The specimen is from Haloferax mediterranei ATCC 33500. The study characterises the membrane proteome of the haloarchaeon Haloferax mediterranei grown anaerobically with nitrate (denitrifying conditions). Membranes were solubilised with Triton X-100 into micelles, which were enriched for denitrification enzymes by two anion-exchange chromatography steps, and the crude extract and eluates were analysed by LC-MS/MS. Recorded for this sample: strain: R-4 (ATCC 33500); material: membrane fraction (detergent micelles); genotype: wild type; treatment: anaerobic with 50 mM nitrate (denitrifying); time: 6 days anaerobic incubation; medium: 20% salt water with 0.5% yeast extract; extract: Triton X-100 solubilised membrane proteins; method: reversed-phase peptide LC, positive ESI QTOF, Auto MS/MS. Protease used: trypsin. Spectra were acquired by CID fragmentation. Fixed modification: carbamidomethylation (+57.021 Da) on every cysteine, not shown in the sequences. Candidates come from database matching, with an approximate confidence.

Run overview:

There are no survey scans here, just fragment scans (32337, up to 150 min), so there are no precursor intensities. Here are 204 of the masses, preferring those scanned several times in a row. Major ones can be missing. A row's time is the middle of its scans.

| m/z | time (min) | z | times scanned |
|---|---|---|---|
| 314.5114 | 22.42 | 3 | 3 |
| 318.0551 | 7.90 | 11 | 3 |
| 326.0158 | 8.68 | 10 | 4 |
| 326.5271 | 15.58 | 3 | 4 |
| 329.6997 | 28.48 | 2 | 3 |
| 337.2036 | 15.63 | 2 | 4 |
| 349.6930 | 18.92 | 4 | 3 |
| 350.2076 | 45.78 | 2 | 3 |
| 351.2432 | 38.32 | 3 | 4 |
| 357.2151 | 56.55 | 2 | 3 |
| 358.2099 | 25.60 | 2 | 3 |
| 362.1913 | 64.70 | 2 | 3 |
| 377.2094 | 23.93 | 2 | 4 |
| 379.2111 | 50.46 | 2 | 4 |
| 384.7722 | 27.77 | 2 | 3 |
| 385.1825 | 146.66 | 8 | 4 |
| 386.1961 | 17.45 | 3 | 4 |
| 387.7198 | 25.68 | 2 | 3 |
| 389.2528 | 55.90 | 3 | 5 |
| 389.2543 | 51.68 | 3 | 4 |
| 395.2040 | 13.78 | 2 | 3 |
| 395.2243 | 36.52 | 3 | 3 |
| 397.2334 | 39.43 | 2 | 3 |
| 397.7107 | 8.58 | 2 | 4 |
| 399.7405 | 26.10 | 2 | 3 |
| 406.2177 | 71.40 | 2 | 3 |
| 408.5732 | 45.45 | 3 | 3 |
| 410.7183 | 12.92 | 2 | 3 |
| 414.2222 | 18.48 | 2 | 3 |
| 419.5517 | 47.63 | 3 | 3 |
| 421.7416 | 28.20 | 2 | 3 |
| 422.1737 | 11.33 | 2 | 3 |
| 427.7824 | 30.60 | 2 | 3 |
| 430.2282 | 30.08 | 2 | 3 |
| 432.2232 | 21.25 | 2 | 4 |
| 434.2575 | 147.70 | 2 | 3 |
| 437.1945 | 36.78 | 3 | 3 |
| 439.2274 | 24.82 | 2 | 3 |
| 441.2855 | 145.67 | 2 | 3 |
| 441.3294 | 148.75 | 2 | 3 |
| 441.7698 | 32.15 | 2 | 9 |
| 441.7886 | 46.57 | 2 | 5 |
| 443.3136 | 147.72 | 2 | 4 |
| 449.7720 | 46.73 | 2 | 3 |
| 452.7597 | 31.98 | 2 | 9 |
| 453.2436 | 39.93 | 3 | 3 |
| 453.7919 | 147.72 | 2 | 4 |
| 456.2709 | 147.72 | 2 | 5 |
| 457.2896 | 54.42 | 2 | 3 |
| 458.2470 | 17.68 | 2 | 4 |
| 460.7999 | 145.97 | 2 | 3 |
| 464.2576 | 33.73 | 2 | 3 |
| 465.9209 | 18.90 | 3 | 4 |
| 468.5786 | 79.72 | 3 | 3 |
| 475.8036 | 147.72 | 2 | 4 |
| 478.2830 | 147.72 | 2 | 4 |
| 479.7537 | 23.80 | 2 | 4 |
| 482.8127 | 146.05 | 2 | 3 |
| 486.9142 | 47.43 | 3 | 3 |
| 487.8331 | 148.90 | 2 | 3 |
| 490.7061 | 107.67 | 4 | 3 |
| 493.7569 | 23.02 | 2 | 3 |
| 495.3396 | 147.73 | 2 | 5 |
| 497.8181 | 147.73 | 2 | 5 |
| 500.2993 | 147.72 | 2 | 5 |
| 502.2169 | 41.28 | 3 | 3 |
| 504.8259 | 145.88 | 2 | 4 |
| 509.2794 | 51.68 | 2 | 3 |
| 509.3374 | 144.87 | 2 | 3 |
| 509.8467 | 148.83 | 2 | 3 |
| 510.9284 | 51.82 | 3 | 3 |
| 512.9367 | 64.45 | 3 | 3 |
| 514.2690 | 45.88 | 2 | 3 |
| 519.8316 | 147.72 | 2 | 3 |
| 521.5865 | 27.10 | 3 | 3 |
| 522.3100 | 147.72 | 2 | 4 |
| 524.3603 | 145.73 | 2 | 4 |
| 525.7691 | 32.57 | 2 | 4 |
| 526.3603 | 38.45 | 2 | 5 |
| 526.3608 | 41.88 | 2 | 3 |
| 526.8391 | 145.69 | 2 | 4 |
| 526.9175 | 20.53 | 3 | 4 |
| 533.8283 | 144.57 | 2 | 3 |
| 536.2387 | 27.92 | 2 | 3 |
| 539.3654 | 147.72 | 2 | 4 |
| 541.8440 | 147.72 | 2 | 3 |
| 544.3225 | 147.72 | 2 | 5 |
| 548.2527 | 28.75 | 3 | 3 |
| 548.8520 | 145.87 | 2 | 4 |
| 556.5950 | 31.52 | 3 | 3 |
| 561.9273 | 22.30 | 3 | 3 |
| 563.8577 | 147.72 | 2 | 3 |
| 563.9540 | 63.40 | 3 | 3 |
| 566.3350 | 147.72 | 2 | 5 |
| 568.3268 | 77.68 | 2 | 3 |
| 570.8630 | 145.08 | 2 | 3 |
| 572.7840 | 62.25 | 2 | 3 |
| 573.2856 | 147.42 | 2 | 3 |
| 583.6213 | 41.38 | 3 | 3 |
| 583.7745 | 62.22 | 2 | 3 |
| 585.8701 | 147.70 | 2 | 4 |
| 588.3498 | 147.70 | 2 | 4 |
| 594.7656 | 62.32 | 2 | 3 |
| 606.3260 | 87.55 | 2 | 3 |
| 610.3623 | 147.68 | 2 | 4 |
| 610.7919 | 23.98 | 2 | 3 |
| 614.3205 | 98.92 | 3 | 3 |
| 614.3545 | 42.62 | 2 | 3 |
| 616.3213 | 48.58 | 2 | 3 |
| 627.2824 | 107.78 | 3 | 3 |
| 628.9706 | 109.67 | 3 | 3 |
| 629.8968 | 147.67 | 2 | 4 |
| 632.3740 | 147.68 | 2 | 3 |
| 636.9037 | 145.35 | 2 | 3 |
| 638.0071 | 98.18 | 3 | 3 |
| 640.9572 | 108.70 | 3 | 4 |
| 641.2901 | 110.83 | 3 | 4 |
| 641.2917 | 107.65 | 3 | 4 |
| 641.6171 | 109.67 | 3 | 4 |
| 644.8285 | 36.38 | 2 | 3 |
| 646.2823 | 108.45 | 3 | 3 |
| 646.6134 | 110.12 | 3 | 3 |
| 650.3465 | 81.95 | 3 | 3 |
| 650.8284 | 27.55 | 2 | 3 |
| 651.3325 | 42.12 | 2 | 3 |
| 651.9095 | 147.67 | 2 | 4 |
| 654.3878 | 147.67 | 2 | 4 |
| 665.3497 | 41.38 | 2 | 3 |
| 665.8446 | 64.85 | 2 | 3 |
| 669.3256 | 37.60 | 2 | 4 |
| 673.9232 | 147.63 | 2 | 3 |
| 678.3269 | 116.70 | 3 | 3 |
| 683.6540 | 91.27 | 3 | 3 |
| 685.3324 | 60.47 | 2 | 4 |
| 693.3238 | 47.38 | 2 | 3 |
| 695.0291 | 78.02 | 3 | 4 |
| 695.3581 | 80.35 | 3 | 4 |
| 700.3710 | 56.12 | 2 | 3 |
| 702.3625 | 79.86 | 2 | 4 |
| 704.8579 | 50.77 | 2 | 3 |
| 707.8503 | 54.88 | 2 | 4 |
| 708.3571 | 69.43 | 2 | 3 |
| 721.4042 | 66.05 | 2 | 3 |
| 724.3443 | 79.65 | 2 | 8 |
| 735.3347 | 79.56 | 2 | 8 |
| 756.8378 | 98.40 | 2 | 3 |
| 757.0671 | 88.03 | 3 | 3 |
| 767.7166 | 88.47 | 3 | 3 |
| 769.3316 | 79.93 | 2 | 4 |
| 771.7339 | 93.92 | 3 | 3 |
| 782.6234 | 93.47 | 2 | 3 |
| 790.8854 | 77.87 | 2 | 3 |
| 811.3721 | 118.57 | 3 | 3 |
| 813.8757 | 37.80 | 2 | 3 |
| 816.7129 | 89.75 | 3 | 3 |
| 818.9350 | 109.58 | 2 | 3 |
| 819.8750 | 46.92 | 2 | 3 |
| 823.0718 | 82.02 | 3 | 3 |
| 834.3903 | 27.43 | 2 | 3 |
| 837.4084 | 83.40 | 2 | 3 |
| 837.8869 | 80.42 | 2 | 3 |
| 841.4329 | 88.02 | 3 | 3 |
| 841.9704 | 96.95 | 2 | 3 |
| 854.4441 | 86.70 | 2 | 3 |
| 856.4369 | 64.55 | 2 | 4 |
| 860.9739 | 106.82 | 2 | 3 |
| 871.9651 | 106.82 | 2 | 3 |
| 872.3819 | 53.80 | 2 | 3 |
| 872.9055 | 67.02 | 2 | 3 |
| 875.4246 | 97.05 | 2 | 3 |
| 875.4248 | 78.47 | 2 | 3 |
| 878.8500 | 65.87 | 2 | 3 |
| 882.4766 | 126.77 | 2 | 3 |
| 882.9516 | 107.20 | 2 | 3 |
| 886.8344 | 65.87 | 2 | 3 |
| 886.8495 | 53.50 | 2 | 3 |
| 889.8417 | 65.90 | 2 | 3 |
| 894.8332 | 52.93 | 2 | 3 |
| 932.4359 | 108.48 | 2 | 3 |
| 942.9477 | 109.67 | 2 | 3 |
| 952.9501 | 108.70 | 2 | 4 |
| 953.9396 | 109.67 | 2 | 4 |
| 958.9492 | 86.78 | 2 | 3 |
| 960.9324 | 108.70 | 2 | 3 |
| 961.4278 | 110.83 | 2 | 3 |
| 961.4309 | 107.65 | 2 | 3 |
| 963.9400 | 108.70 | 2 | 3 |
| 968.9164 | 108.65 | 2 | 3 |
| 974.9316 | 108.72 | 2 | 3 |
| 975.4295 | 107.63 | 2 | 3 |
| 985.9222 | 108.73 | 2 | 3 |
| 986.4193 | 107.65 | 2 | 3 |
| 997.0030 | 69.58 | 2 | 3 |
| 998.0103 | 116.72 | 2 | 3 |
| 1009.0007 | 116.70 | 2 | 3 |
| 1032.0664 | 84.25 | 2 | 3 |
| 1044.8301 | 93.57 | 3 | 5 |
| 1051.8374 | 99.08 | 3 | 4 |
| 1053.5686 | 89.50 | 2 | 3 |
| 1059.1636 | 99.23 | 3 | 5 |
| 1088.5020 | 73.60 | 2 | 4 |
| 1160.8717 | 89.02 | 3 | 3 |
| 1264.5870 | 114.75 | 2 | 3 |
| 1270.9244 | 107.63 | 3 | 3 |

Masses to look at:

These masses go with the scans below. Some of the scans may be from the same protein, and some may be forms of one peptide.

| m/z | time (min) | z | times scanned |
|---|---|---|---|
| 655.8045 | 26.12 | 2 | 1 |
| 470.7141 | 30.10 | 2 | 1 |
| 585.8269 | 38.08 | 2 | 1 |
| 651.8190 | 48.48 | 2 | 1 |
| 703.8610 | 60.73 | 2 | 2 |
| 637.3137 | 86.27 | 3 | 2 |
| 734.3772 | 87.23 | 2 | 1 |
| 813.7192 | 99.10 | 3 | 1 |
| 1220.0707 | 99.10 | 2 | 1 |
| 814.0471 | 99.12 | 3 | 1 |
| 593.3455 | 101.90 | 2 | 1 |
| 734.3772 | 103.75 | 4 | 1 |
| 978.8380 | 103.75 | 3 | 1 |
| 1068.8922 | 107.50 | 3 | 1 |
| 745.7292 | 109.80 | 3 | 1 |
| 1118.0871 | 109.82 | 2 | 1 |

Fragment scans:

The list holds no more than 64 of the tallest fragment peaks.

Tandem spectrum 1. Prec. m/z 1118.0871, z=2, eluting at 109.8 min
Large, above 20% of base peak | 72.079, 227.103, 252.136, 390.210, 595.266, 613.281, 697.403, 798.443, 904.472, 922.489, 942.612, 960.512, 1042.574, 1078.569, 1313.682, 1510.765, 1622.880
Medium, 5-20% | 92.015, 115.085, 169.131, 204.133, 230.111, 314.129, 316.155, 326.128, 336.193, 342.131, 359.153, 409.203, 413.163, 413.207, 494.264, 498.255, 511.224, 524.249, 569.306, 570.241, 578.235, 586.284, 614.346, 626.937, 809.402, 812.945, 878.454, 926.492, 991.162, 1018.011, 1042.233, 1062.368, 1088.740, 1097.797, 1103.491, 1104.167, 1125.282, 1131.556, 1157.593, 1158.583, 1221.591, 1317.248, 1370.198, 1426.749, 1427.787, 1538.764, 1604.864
Call: SLDPEAPVIGVDPFTPPLWGK - 0.99
From: Uncharacterized protein (HFX_5090, I3R9L5)
Fragment matches:
immonium V: 72.079
y2: 204.133
int PE: 227.103
b3: 316.155
int DPE: 342.131
y3: 390.210
int DPEA: 413.163
b4: 413.207
b6-H2O: 595.266
b6: 613.281
y6: 697.403
y7: 798.443
b8: 809.402
b9-H2O: 904.472
b9: 922.489
y18++: 960.512
y19++: 1018.011
y9: 1042.574
b11: 1078.569
y10: 1157.593
y12: 1313.682
y13: 1426.749
a15: 1510.765
b15: 1538.764
y15-H2O: 1604.864
y15: 1622.880

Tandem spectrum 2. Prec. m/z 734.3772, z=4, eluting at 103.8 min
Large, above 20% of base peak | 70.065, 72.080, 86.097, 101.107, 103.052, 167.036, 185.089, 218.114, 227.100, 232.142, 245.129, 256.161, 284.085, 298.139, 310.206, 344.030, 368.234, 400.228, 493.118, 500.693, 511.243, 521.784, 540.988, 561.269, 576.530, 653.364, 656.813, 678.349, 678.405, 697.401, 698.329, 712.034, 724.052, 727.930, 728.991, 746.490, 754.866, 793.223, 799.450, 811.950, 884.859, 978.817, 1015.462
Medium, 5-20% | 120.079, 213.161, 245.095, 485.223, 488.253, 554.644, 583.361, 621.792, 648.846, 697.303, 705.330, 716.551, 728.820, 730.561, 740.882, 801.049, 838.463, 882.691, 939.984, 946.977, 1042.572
Call: LYQTGHSLDPEAPVIGVDPFTPPLWGK - 0.60; or anything else - 0.40
From: Uncharacterized protein (HFX_5090, I3R9L5), if the peptide is right
Fragment matches:
immonium P: 70.065
immonium V: 72.080
immonium L/I: 86.097
immonium K: 101.107
immonium F: 120.079
int PEA: 298.139
b4-H2O: 488.253
y9++: 521.784
y12-NH3++: 648.846
int PFTPPL: 653.364
b12++: 656.813
y6: 697.401
b13++: 705.330
b14++: 754.866
y15++: 811.950
y16-H2O++: 838.463
b18++: 946.977
y9: 1042.572

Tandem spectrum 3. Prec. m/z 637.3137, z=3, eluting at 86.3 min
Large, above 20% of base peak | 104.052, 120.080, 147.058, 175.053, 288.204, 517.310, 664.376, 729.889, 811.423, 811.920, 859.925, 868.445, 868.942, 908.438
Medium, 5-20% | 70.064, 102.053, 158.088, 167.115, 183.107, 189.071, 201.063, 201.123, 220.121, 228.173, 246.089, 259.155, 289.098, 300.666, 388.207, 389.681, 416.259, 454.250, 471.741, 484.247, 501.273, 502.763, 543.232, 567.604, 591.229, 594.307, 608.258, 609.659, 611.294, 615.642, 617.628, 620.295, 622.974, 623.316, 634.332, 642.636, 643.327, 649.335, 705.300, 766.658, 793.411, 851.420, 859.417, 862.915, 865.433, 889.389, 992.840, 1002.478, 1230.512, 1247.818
Call: [+43.0058]-MNYRPPSLDEFTQLR - 0.90
From: Uncharacterized protein (HFX_5090, I3R9L5)
Fragment matches:
immonium P: 70.064
immonium E: 102.053
immonium M: 104.052
immonium F: 120.080
a1: 147.058
b1: 175.053
int SL: 201.123
y4++: 259.155
y2: 288.204
b2: 289.098
y6-H2O++: 388.207
y3: 416.259
y8-NH3++: 502.763
y4: 517.310
b4-NH3: 591.229
y10-H2O++: 594.307
b4: 608.258
y11-NH3++: 643.327
y5: 664.376
b5: 705.300
y12++: 729.889
y6: 793.411
y13++: 811.423
y13++ 13C: 811.920
b14-H2O++: 859.417
y14-NH3++: 859.925
y14++: 868.445
y14++ 13C: 868.942
b7: 889.389
y7: 908.438
b8: 1002.478

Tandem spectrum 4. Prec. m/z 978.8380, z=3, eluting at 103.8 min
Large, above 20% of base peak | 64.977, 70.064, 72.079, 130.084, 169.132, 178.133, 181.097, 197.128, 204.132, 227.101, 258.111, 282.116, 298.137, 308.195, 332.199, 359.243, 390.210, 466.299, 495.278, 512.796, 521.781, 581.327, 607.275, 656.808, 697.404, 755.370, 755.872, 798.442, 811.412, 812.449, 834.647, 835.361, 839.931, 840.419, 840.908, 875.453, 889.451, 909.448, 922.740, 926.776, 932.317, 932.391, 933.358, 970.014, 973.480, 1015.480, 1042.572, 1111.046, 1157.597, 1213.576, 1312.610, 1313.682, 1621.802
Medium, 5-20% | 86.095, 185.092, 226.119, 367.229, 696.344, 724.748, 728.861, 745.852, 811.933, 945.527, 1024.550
Against scan 1, this peptide measures about 699.33 Da heavier. Recurring here: that scan's y2, y3, y6, y7, y9, y10 and y12. Moved by the same mass: scan 1's b3 to 1015.480 (b9 here), b6 to 1312.610 (b12 here), b9 to 1621.802 (b15 here).
Call: LYQTGHSLDPEAPVIGVDPFTPPLWGK - 0.90
From: Uncharacterized protein (HFX_5090, I3R9L5)
Fragment matches:
immonium P: 70.064
immonium V: 72.079
immonium L/I: 86.095
y1-NH3: 130.084
int PV-CO: 169.132
int PV: 197.128
y2: 204.132
int PE: 227.101
int GHS: 282.116
int PEA: 298.137
int PPL: 308.195
int PVIG: 367.229
y3: 390.210
int PVIGV: 466.299
y9++: 521.781
int PVIGVD: 581.327
b12++: 656.808
b13-H2O++: 696.344
y6: 697.404
b14-H2O++: 745.852
y7: 798.442
b15++: 811.412
y15++: 811.933
b16++: 839.931
b17++: 889.451
y8: 945.527
b9: 1015.480
y9-H2O: 1024.550
y9: 1042.572
b21-NH3++: 1111.046
y10: 1157.597
b12: 1312.610
y12: 1313.682
b15: 1621.802

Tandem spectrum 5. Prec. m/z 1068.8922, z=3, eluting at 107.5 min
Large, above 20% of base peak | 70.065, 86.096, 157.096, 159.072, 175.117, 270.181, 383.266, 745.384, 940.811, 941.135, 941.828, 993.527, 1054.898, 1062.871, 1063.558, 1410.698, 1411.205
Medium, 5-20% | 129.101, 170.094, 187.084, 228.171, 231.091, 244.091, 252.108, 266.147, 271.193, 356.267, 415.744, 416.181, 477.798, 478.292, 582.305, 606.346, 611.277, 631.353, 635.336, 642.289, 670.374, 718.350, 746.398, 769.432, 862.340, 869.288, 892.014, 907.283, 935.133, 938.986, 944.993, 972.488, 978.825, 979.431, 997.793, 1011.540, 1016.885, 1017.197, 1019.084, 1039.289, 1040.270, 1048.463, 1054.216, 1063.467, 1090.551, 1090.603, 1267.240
Call: none found

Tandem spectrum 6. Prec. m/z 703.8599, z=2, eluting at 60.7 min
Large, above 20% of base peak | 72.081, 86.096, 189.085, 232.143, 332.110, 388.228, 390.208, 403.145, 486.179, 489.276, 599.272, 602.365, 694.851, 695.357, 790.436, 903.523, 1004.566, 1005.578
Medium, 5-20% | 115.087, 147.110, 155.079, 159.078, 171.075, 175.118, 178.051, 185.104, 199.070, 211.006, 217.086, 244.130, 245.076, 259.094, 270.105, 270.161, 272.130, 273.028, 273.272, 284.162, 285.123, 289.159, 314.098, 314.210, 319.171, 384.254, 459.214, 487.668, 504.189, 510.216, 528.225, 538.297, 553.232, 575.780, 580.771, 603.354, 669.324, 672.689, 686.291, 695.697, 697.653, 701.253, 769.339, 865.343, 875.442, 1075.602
Call: DTDATLSTLVASGR - 0.99
From: Uncharacterized protein (HFX_5090, I3R9L5)
Fragment matches:
immonium V: 72.081
immonium L/I: 86.096
int AS: 159.078
y1: 175.118
a2: 189.085
b2-H2O: 199.070
b2: 217.086
y2: 232.143
b3-H2O: 314.098
y3: 319.171
b3: 332.110
y4: 390.208
b4: 403.145
b5-H2O: 486.179
y5: 489.276
b5: 504.189
b6-H2O: 599.272
y6: 602.365
b7-H2O: 686.291
precursor-H2O++: 694.851
precursor-NH3++: 695.357
y8: 790.436
y9: 903.523
y10: 1004.566
y10 13C: 1005.578
y11: 1075.602

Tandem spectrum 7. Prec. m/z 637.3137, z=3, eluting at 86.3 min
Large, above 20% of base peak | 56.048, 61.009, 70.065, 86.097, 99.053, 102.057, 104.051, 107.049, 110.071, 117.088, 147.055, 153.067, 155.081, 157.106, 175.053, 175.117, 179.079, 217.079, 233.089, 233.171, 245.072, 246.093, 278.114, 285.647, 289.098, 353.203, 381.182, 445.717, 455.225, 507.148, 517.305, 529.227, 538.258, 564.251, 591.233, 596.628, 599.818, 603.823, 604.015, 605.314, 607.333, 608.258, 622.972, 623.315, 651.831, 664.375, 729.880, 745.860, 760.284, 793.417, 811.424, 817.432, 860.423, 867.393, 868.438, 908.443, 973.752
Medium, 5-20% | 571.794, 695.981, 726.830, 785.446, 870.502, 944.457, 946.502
The same precursor as scan 3 and at about the same time. Shared peaks include scan 3's b4, y4, y5, y6, y7, y12++, y13++ and y14++.
Call: [+43.0058]-MNYRPPSLDEFTQLR - 0.90
From: Uncharacterized protein (HFX_5090, I3R9L5)
Fragment matches:
immonium P: 70.065
immonium L/I: 86.097
immonium M: 104.051
b1: 175.053
y1: 175.117
int NY: 278.114
b2: 289.098
y7-H2O++: 445.717
y4: 517.305
b4-NH3: 591.233
b4: 608.258
y11++: 651.831
y5: 664.375
y12++: 729.880
y6: 793.417
y13++: 811.424
y14++: 868.438
y7: 908.443

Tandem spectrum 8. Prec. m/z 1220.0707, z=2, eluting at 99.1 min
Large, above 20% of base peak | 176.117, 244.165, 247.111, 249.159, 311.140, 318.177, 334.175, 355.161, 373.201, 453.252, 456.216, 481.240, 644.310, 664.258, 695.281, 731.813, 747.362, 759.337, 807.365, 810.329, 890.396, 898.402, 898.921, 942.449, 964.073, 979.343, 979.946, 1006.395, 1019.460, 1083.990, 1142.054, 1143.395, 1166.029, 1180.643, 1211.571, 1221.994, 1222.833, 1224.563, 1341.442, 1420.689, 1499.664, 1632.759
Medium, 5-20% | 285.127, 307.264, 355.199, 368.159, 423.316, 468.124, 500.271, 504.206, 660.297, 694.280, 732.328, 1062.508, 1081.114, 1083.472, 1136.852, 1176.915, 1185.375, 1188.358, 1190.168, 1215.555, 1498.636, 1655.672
Call: YIGFYYPDPVYWQPNYEPK - 0.90
From: Uncharacterized protein (HFX_5090, I3R9L5)
Fragment matches:
y2: 244.165
a2: 249.159
int IGF: 318.177
b3: 334.175
y3-H2O: 355.199
int GFY: 368.159
y3: 373.201
b4: 481.240
int PNYE: 504.206
b5: 644.310
y6: 747.362
b6: 807.365
y14++: 898.402
y15++: 979.946
b8: 1019.460
b10: 1215.555
y9: 1224.563
y11: 1420.689
y13: 1632.759

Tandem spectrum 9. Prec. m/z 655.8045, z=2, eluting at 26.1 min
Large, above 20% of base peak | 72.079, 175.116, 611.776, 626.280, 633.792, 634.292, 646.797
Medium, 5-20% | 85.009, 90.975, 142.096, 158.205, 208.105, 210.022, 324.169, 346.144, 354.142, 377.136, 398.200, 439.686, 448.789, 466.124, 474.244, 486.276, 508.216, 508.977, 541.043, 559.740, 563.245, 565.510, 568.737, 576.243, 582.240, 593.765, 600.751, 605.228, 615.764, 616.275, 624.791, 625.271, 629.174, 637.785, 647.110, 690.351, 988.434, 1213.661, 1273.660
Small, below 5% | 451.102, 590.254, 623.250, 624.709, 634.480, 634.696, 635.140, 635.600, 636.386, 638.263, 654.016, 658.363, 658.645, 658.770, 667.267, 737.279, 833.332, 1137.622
Call: unassigned

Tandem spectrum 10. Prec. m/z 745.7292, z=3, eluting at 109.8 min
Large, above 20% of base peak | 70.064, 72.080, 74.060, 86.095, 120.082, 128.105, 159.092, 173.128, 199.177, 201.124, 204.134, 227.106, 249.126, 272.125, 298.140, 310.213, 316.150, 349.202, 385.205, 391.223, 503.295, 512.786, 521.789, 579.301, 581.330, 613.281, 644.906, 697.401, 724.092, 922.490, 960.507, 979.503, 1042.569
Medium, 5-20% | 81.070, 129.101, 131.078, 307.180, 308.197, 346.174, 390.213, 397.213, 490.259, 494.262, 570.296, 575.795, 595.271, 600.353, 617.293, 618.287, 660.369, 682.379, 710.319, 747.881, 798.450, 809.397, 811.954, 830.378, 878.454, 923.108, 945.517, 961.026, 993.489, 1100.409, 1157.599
Same neutral mass as scan 1, at another charge and at about the same time. Shared peaks include scan 1's b9, y2, y3, y6, y7, y9, y10 and y18++.
Call: SLDPEAPVIGVDPFTPPLWGK - 0.99
From: Uncharacterized protein (HFX_5090, I3R9L5)
Fragment matches:
immonium P: 70.064
immonium V: 72.080
y1++: 74.060
immonium L/I: 86.095
immonium F: 120.082
y1-H2O: 129.101
immonium W: 159.092
a2: 173.128
b2: 201.124
y2: 204.134
int GVD: 272.125
b3-H2O: 298.140
int PPL: 308.197
int PVI: 310.213
b3: 316.150
int PFT: 346.174
y6++: 349.202
int IGVD: 385.205
y3: 390.213
int PEAPV: 494.262
y4: 503.295
y9-H2O++: 512.786
y9++: 521.789
y10-H2O++: 570.296
y10++: 579.301
int PVIGVD: 581.330
b6-H2O: 595.271
y5: 600.353
b6: 613.281
y6: 697.401
y7: 798.450
b8: 809.397
y15++: 811.954
b9: 922.490
y8: 945.517
y18++: 960.507
b10: 979.503
y9: 1042.569
y10: 1157.599

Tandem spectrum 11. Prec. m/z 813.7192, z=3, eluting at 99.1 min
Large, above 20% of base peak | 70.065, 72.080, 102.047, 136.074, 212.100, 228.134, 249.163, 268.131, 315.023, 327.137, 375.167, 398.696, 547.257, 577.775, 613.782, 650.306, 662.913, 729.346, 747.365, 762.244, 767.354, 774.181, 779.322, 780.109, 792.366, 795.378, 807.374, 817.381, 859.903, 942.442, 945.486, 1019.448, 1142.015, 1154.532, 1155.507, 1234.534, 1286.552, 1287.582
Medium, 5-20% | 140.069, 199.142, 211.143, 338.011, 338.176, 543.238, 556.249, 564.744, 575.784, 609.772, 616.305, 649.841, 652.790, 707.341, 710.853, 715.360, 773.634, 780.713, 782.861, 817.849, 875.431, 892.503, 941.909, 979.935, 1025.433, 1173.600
Same neutral mass as scan 8, in a different charge state and at about the same time. The peaks in common include scan 8's b6, b8, y6 and y15++.
Call: YIGFYYPDPVYWQPNYEPK - 0.90
From: Uncharacterized protein (HFX_5090, I3R9L5)
Fragment matches:
immonium P: 70.065
immonium V: 72.080
immonium Y: 136.074
a2: 249.163
int PNY: 375.167
y5: 650.306
y11++: 710.853
y6-H2O: 729.346
y6: 747.365
b6: 807.374
y7: 875.431
y15++: 979.935
b8: 1019.448

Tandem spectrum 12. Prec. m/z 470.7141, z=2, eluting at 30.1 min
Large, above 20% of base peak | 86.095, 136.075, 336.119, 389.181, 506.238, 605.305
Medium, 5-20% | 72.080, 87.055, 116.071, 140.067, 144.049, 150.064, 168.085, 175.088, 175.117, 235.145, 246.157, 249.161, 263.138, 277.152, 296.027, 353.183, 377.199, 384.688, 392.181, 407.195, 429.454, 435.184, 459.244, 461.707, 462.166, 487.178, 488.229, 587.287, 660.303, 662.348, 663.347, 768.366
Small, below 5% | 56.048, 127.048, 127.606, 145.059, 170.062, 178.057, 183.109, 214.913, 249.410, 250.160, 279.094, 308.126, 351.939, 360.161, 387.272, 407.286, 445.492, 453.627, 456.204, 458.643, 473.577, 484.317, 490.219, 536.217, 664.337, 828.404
Call: GDYVEMAR - 0.99
From: Uncharacterized protein (HFX_5090, I3R9L5)
Fragment matches:
immonium V: 72.080
immonium Y: 136.075
a2: 145.059
y1: 175.117
int YV-CO: 235.145
y2: 246.157
int YV: 263.138
a3: 308.126
b3: 336.119
y3: 377.199
y6++: 384.688
int YVE: 392.181
b4: 435.184
precursor-H2O++: 461.707
y4-H2O: 488.229
y4: 506.238
y5-H2O: 587.287
y5: 605.305
y6: 768.366

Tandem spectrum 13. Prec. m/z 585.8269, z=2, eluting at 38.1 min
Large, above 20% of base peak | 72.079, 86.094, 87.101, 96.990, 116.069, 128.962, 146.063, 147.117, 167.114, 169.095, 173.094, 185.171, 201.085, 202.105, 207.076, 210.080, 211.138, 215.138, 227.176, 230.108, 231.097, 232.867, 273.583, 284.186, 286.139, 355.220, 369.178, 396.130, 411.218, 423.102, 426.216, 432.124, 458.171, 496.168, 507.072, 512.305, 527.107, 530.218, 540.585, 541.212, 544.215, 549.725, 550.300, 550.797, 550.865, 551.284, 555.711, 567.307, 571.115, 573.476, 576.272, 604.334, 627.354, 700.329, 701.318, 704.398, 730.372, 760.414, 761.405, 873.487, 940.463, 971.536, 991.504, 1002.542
Call: APIEGVGTAEVK - 0.90
From: Thioesterase (fcbC, I3R5K6)
Fragment matches:
immonium V: 72.079
immonium L/I: 86.094
b2: 169.095
b4: 411.218
y11++: 550.300
y11++ 13C: 550.797
b6: 567.307
y6: 604.334
y8: 760.414
y10: 1002.542

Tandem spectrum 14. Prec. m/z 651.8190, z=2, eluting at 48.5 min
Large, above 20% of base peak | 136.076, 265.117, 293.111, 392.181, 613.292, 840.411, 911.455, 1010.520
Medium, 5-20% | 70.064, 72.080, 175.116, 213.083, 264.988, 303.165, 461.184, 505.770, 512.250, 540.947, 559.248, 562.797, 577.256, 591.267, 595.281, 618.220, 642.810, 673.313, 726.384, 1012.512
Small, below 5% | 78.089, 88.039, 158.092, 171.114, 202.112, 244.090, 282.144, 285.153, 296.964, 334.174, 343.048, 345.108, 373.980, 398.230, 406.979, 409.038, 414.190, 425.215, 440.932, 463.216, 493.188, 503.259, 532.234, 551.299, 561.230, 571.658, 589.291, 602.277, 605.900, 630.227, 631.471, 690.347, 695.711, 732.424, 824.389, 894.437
Call: YEVANITSYSR - 0.99
From: Uncharacterized protein (HFX_5090, I3R9L5)
Fragment matches:
immonium V: 72.080
immonium Y: 136.076
y1-NH3: 158.092
int VA: 171.114
y1: 175.116
a2: 265.117
int VAN: 285.153
b2: 293.111
b3: 392.181
y3: 425.215
b4: 463.216
y9++: 505.770
y4: 512.250
b5-H2O: 559.248
b5: 577.256
y5-H2O: 595.281
y5: 613.292
precursor-H2O++: 642.810
b6-NH3: 673.313
b6: 690.347
y6: 726.384
y7: 840.411
y8-NH3: 894.437
y8: 911.455
y9: 1010.520

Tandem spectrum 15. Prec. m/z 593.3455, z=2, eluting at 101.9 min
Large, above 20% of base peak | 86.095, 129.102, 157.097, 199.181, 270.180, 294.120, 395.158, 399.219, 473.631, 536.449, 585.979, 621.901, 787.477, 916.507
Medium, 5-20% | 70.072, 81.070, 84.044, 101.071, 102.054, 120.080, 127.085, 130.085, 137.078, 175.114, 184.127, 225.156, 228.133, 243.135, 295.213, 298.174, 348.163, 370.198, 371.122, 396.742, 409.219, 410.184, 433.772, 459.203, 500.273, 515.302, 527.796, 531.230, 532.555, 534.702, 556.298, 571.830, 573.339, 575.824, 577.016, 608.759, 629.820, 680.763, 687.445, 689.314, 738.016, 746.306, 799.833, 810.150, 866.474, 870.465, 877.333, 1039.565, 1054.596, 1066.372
Call: no confident match

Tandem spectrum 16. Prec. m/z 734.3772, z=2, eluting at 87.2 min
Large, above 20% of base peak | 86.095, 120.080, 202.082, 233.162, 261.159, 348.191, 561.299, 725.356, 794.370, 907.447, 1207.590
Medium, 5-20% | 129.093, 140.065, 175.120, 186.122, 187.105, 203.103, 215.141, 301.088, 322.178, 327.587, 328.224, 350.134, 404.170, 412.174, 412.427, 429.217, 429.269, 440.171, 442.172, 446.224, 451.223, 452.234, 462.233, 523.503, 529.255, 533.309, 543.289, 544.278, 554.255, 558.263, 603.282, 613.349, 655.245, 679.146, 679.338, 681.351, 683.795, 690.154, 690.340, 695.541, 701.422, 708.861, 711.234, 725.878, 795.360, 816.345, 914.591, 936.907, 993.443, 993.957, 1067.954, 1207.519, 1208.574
Call: FLSNVLDVEEFR - 0.99
From: Transcriptional regulator (troR, I3R2U3)
Fragment matches:
immonium L/I: 86.095
immonium F: 120.080
y1: 175.120
int SN: 202.082
a2: 233.162
b2: 261.159
b3: 348.191
y3: 451.223
b4: 462.233
a5: 533.309
b5-H2O: 543.289
b5-NH3: 544.278
b5: 561.299
y5: 679.338
y6: 794.370
y7: 907.447
y10: 1207.590

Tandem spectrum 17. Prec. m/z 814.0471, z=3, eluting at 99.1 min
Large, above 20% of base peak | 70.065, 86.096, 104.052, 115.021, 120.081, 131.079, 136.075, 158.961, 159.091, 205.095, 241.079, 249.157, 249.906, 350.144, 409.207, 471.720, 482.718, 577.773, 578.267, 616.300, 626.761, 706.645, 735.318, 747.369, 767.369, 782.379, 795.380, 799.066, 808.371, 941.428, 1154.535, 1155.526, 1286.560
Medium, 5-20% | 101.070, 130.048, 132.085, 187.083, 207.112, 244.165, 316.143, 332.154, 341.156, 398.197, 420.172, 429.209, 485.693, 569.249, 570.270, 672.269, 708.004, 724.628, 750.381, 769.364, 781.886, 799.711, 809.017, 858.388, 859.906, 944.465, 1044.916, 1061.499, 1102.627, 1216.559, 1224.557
Call: YIGFYYPDPVYWQPNYEPK picked at isotope +1 - 0.35; or anything else - 0.65
From: Uncharacterized protein (HFX_5090, I3R9L5), if the peptide is right
Fragment matches:
immonium P: 70.065
immonium L/I: 86.096
immonium Q: 101.070
immonium F: 120.081
immonium Y: 136.075
immonium W: 159.091
y2: 244.165
a2: 249.157
int PDPV: 409.207
y7-H2O++: 429.209
y6: 747.369
y13-NH3++: 808.371
y7-NH3: 858.388
y8: 1061.499
y9: 1224.557

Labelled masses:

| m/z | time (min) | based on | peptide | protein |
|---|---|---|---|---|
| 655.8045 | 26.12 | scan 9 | unlabelled | - |
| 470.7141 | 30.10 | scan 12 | GDYVEMAR | Uncharacterized protein (I3R9L5) |
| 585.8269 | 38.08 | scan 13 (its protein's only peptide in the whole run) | APIEGVGTAEVK | fcbC (rests on one peptide) |
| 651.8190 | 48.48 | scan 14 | YEVANITSYSR | Uncharacterized protein (I3R9L5) |
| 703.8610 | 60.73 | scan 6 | DTDATLSTLVASGR | Uncharacterized protein (I3R9L5) |
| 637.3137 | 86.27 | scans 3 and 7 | [+43.0058]-MNYRPPSLDEFTQLR | Uncharacterized protein (I3R9L5) |
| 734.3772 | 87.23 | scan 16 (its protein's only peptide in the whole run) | FLSNVLDVEEFR | troR (rests on one peptide) |
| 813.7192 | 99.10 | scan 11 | YIGFYYPDPVYWQPNYEPK | Uncharacterized protein (I3R9L5) |
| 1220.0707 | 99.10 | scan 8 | YIGFYYPDPVYWQPNYEPK | Uncharacterized protein (I3R9L5) |
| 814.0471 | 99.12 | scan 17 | YIGFYYPDPVYWQPNYEPK picked at isotope +1 (only a guess) | Uncharacterized protein (I3R9L5), if the peptide is right |
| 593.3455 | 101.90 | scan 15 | unlabelled | - |
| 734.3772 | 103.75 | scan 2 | LYQTGHSLDPEAPVIGVDPFTPPLWGK (uncertain) | Uncharacterized protein (I3R9L5), if the peptide is right |
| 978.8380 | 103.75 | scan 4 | LYQTGHSLDPEAPVIGVDPFTPPLWGK | Uncharacterized protein (I3R9L5) |
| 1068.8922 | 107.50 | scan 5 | unlabelled | - |
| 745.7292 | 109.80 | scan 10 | SLDPEAPVIGVDPFTPPLWGK | Uncharacterized protein (I3R9L5) |
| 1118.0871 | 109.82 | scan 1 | SLDPEAPVIGVDPFTPPLWGK | Uncharacterized protein (I3R9L5) |

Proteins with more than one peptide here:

- Scans 1, 3, 4, 6, 7, 8, 10, 11, 12 and 14: 7 peptides of Uncharacterized protein (HFX_5090, I3R9L5). These scans cover residues 1-15, 61-68, 72-90, 151-188 and 211-224 of its 252 residues. Scans 2 and 17 may belong here too.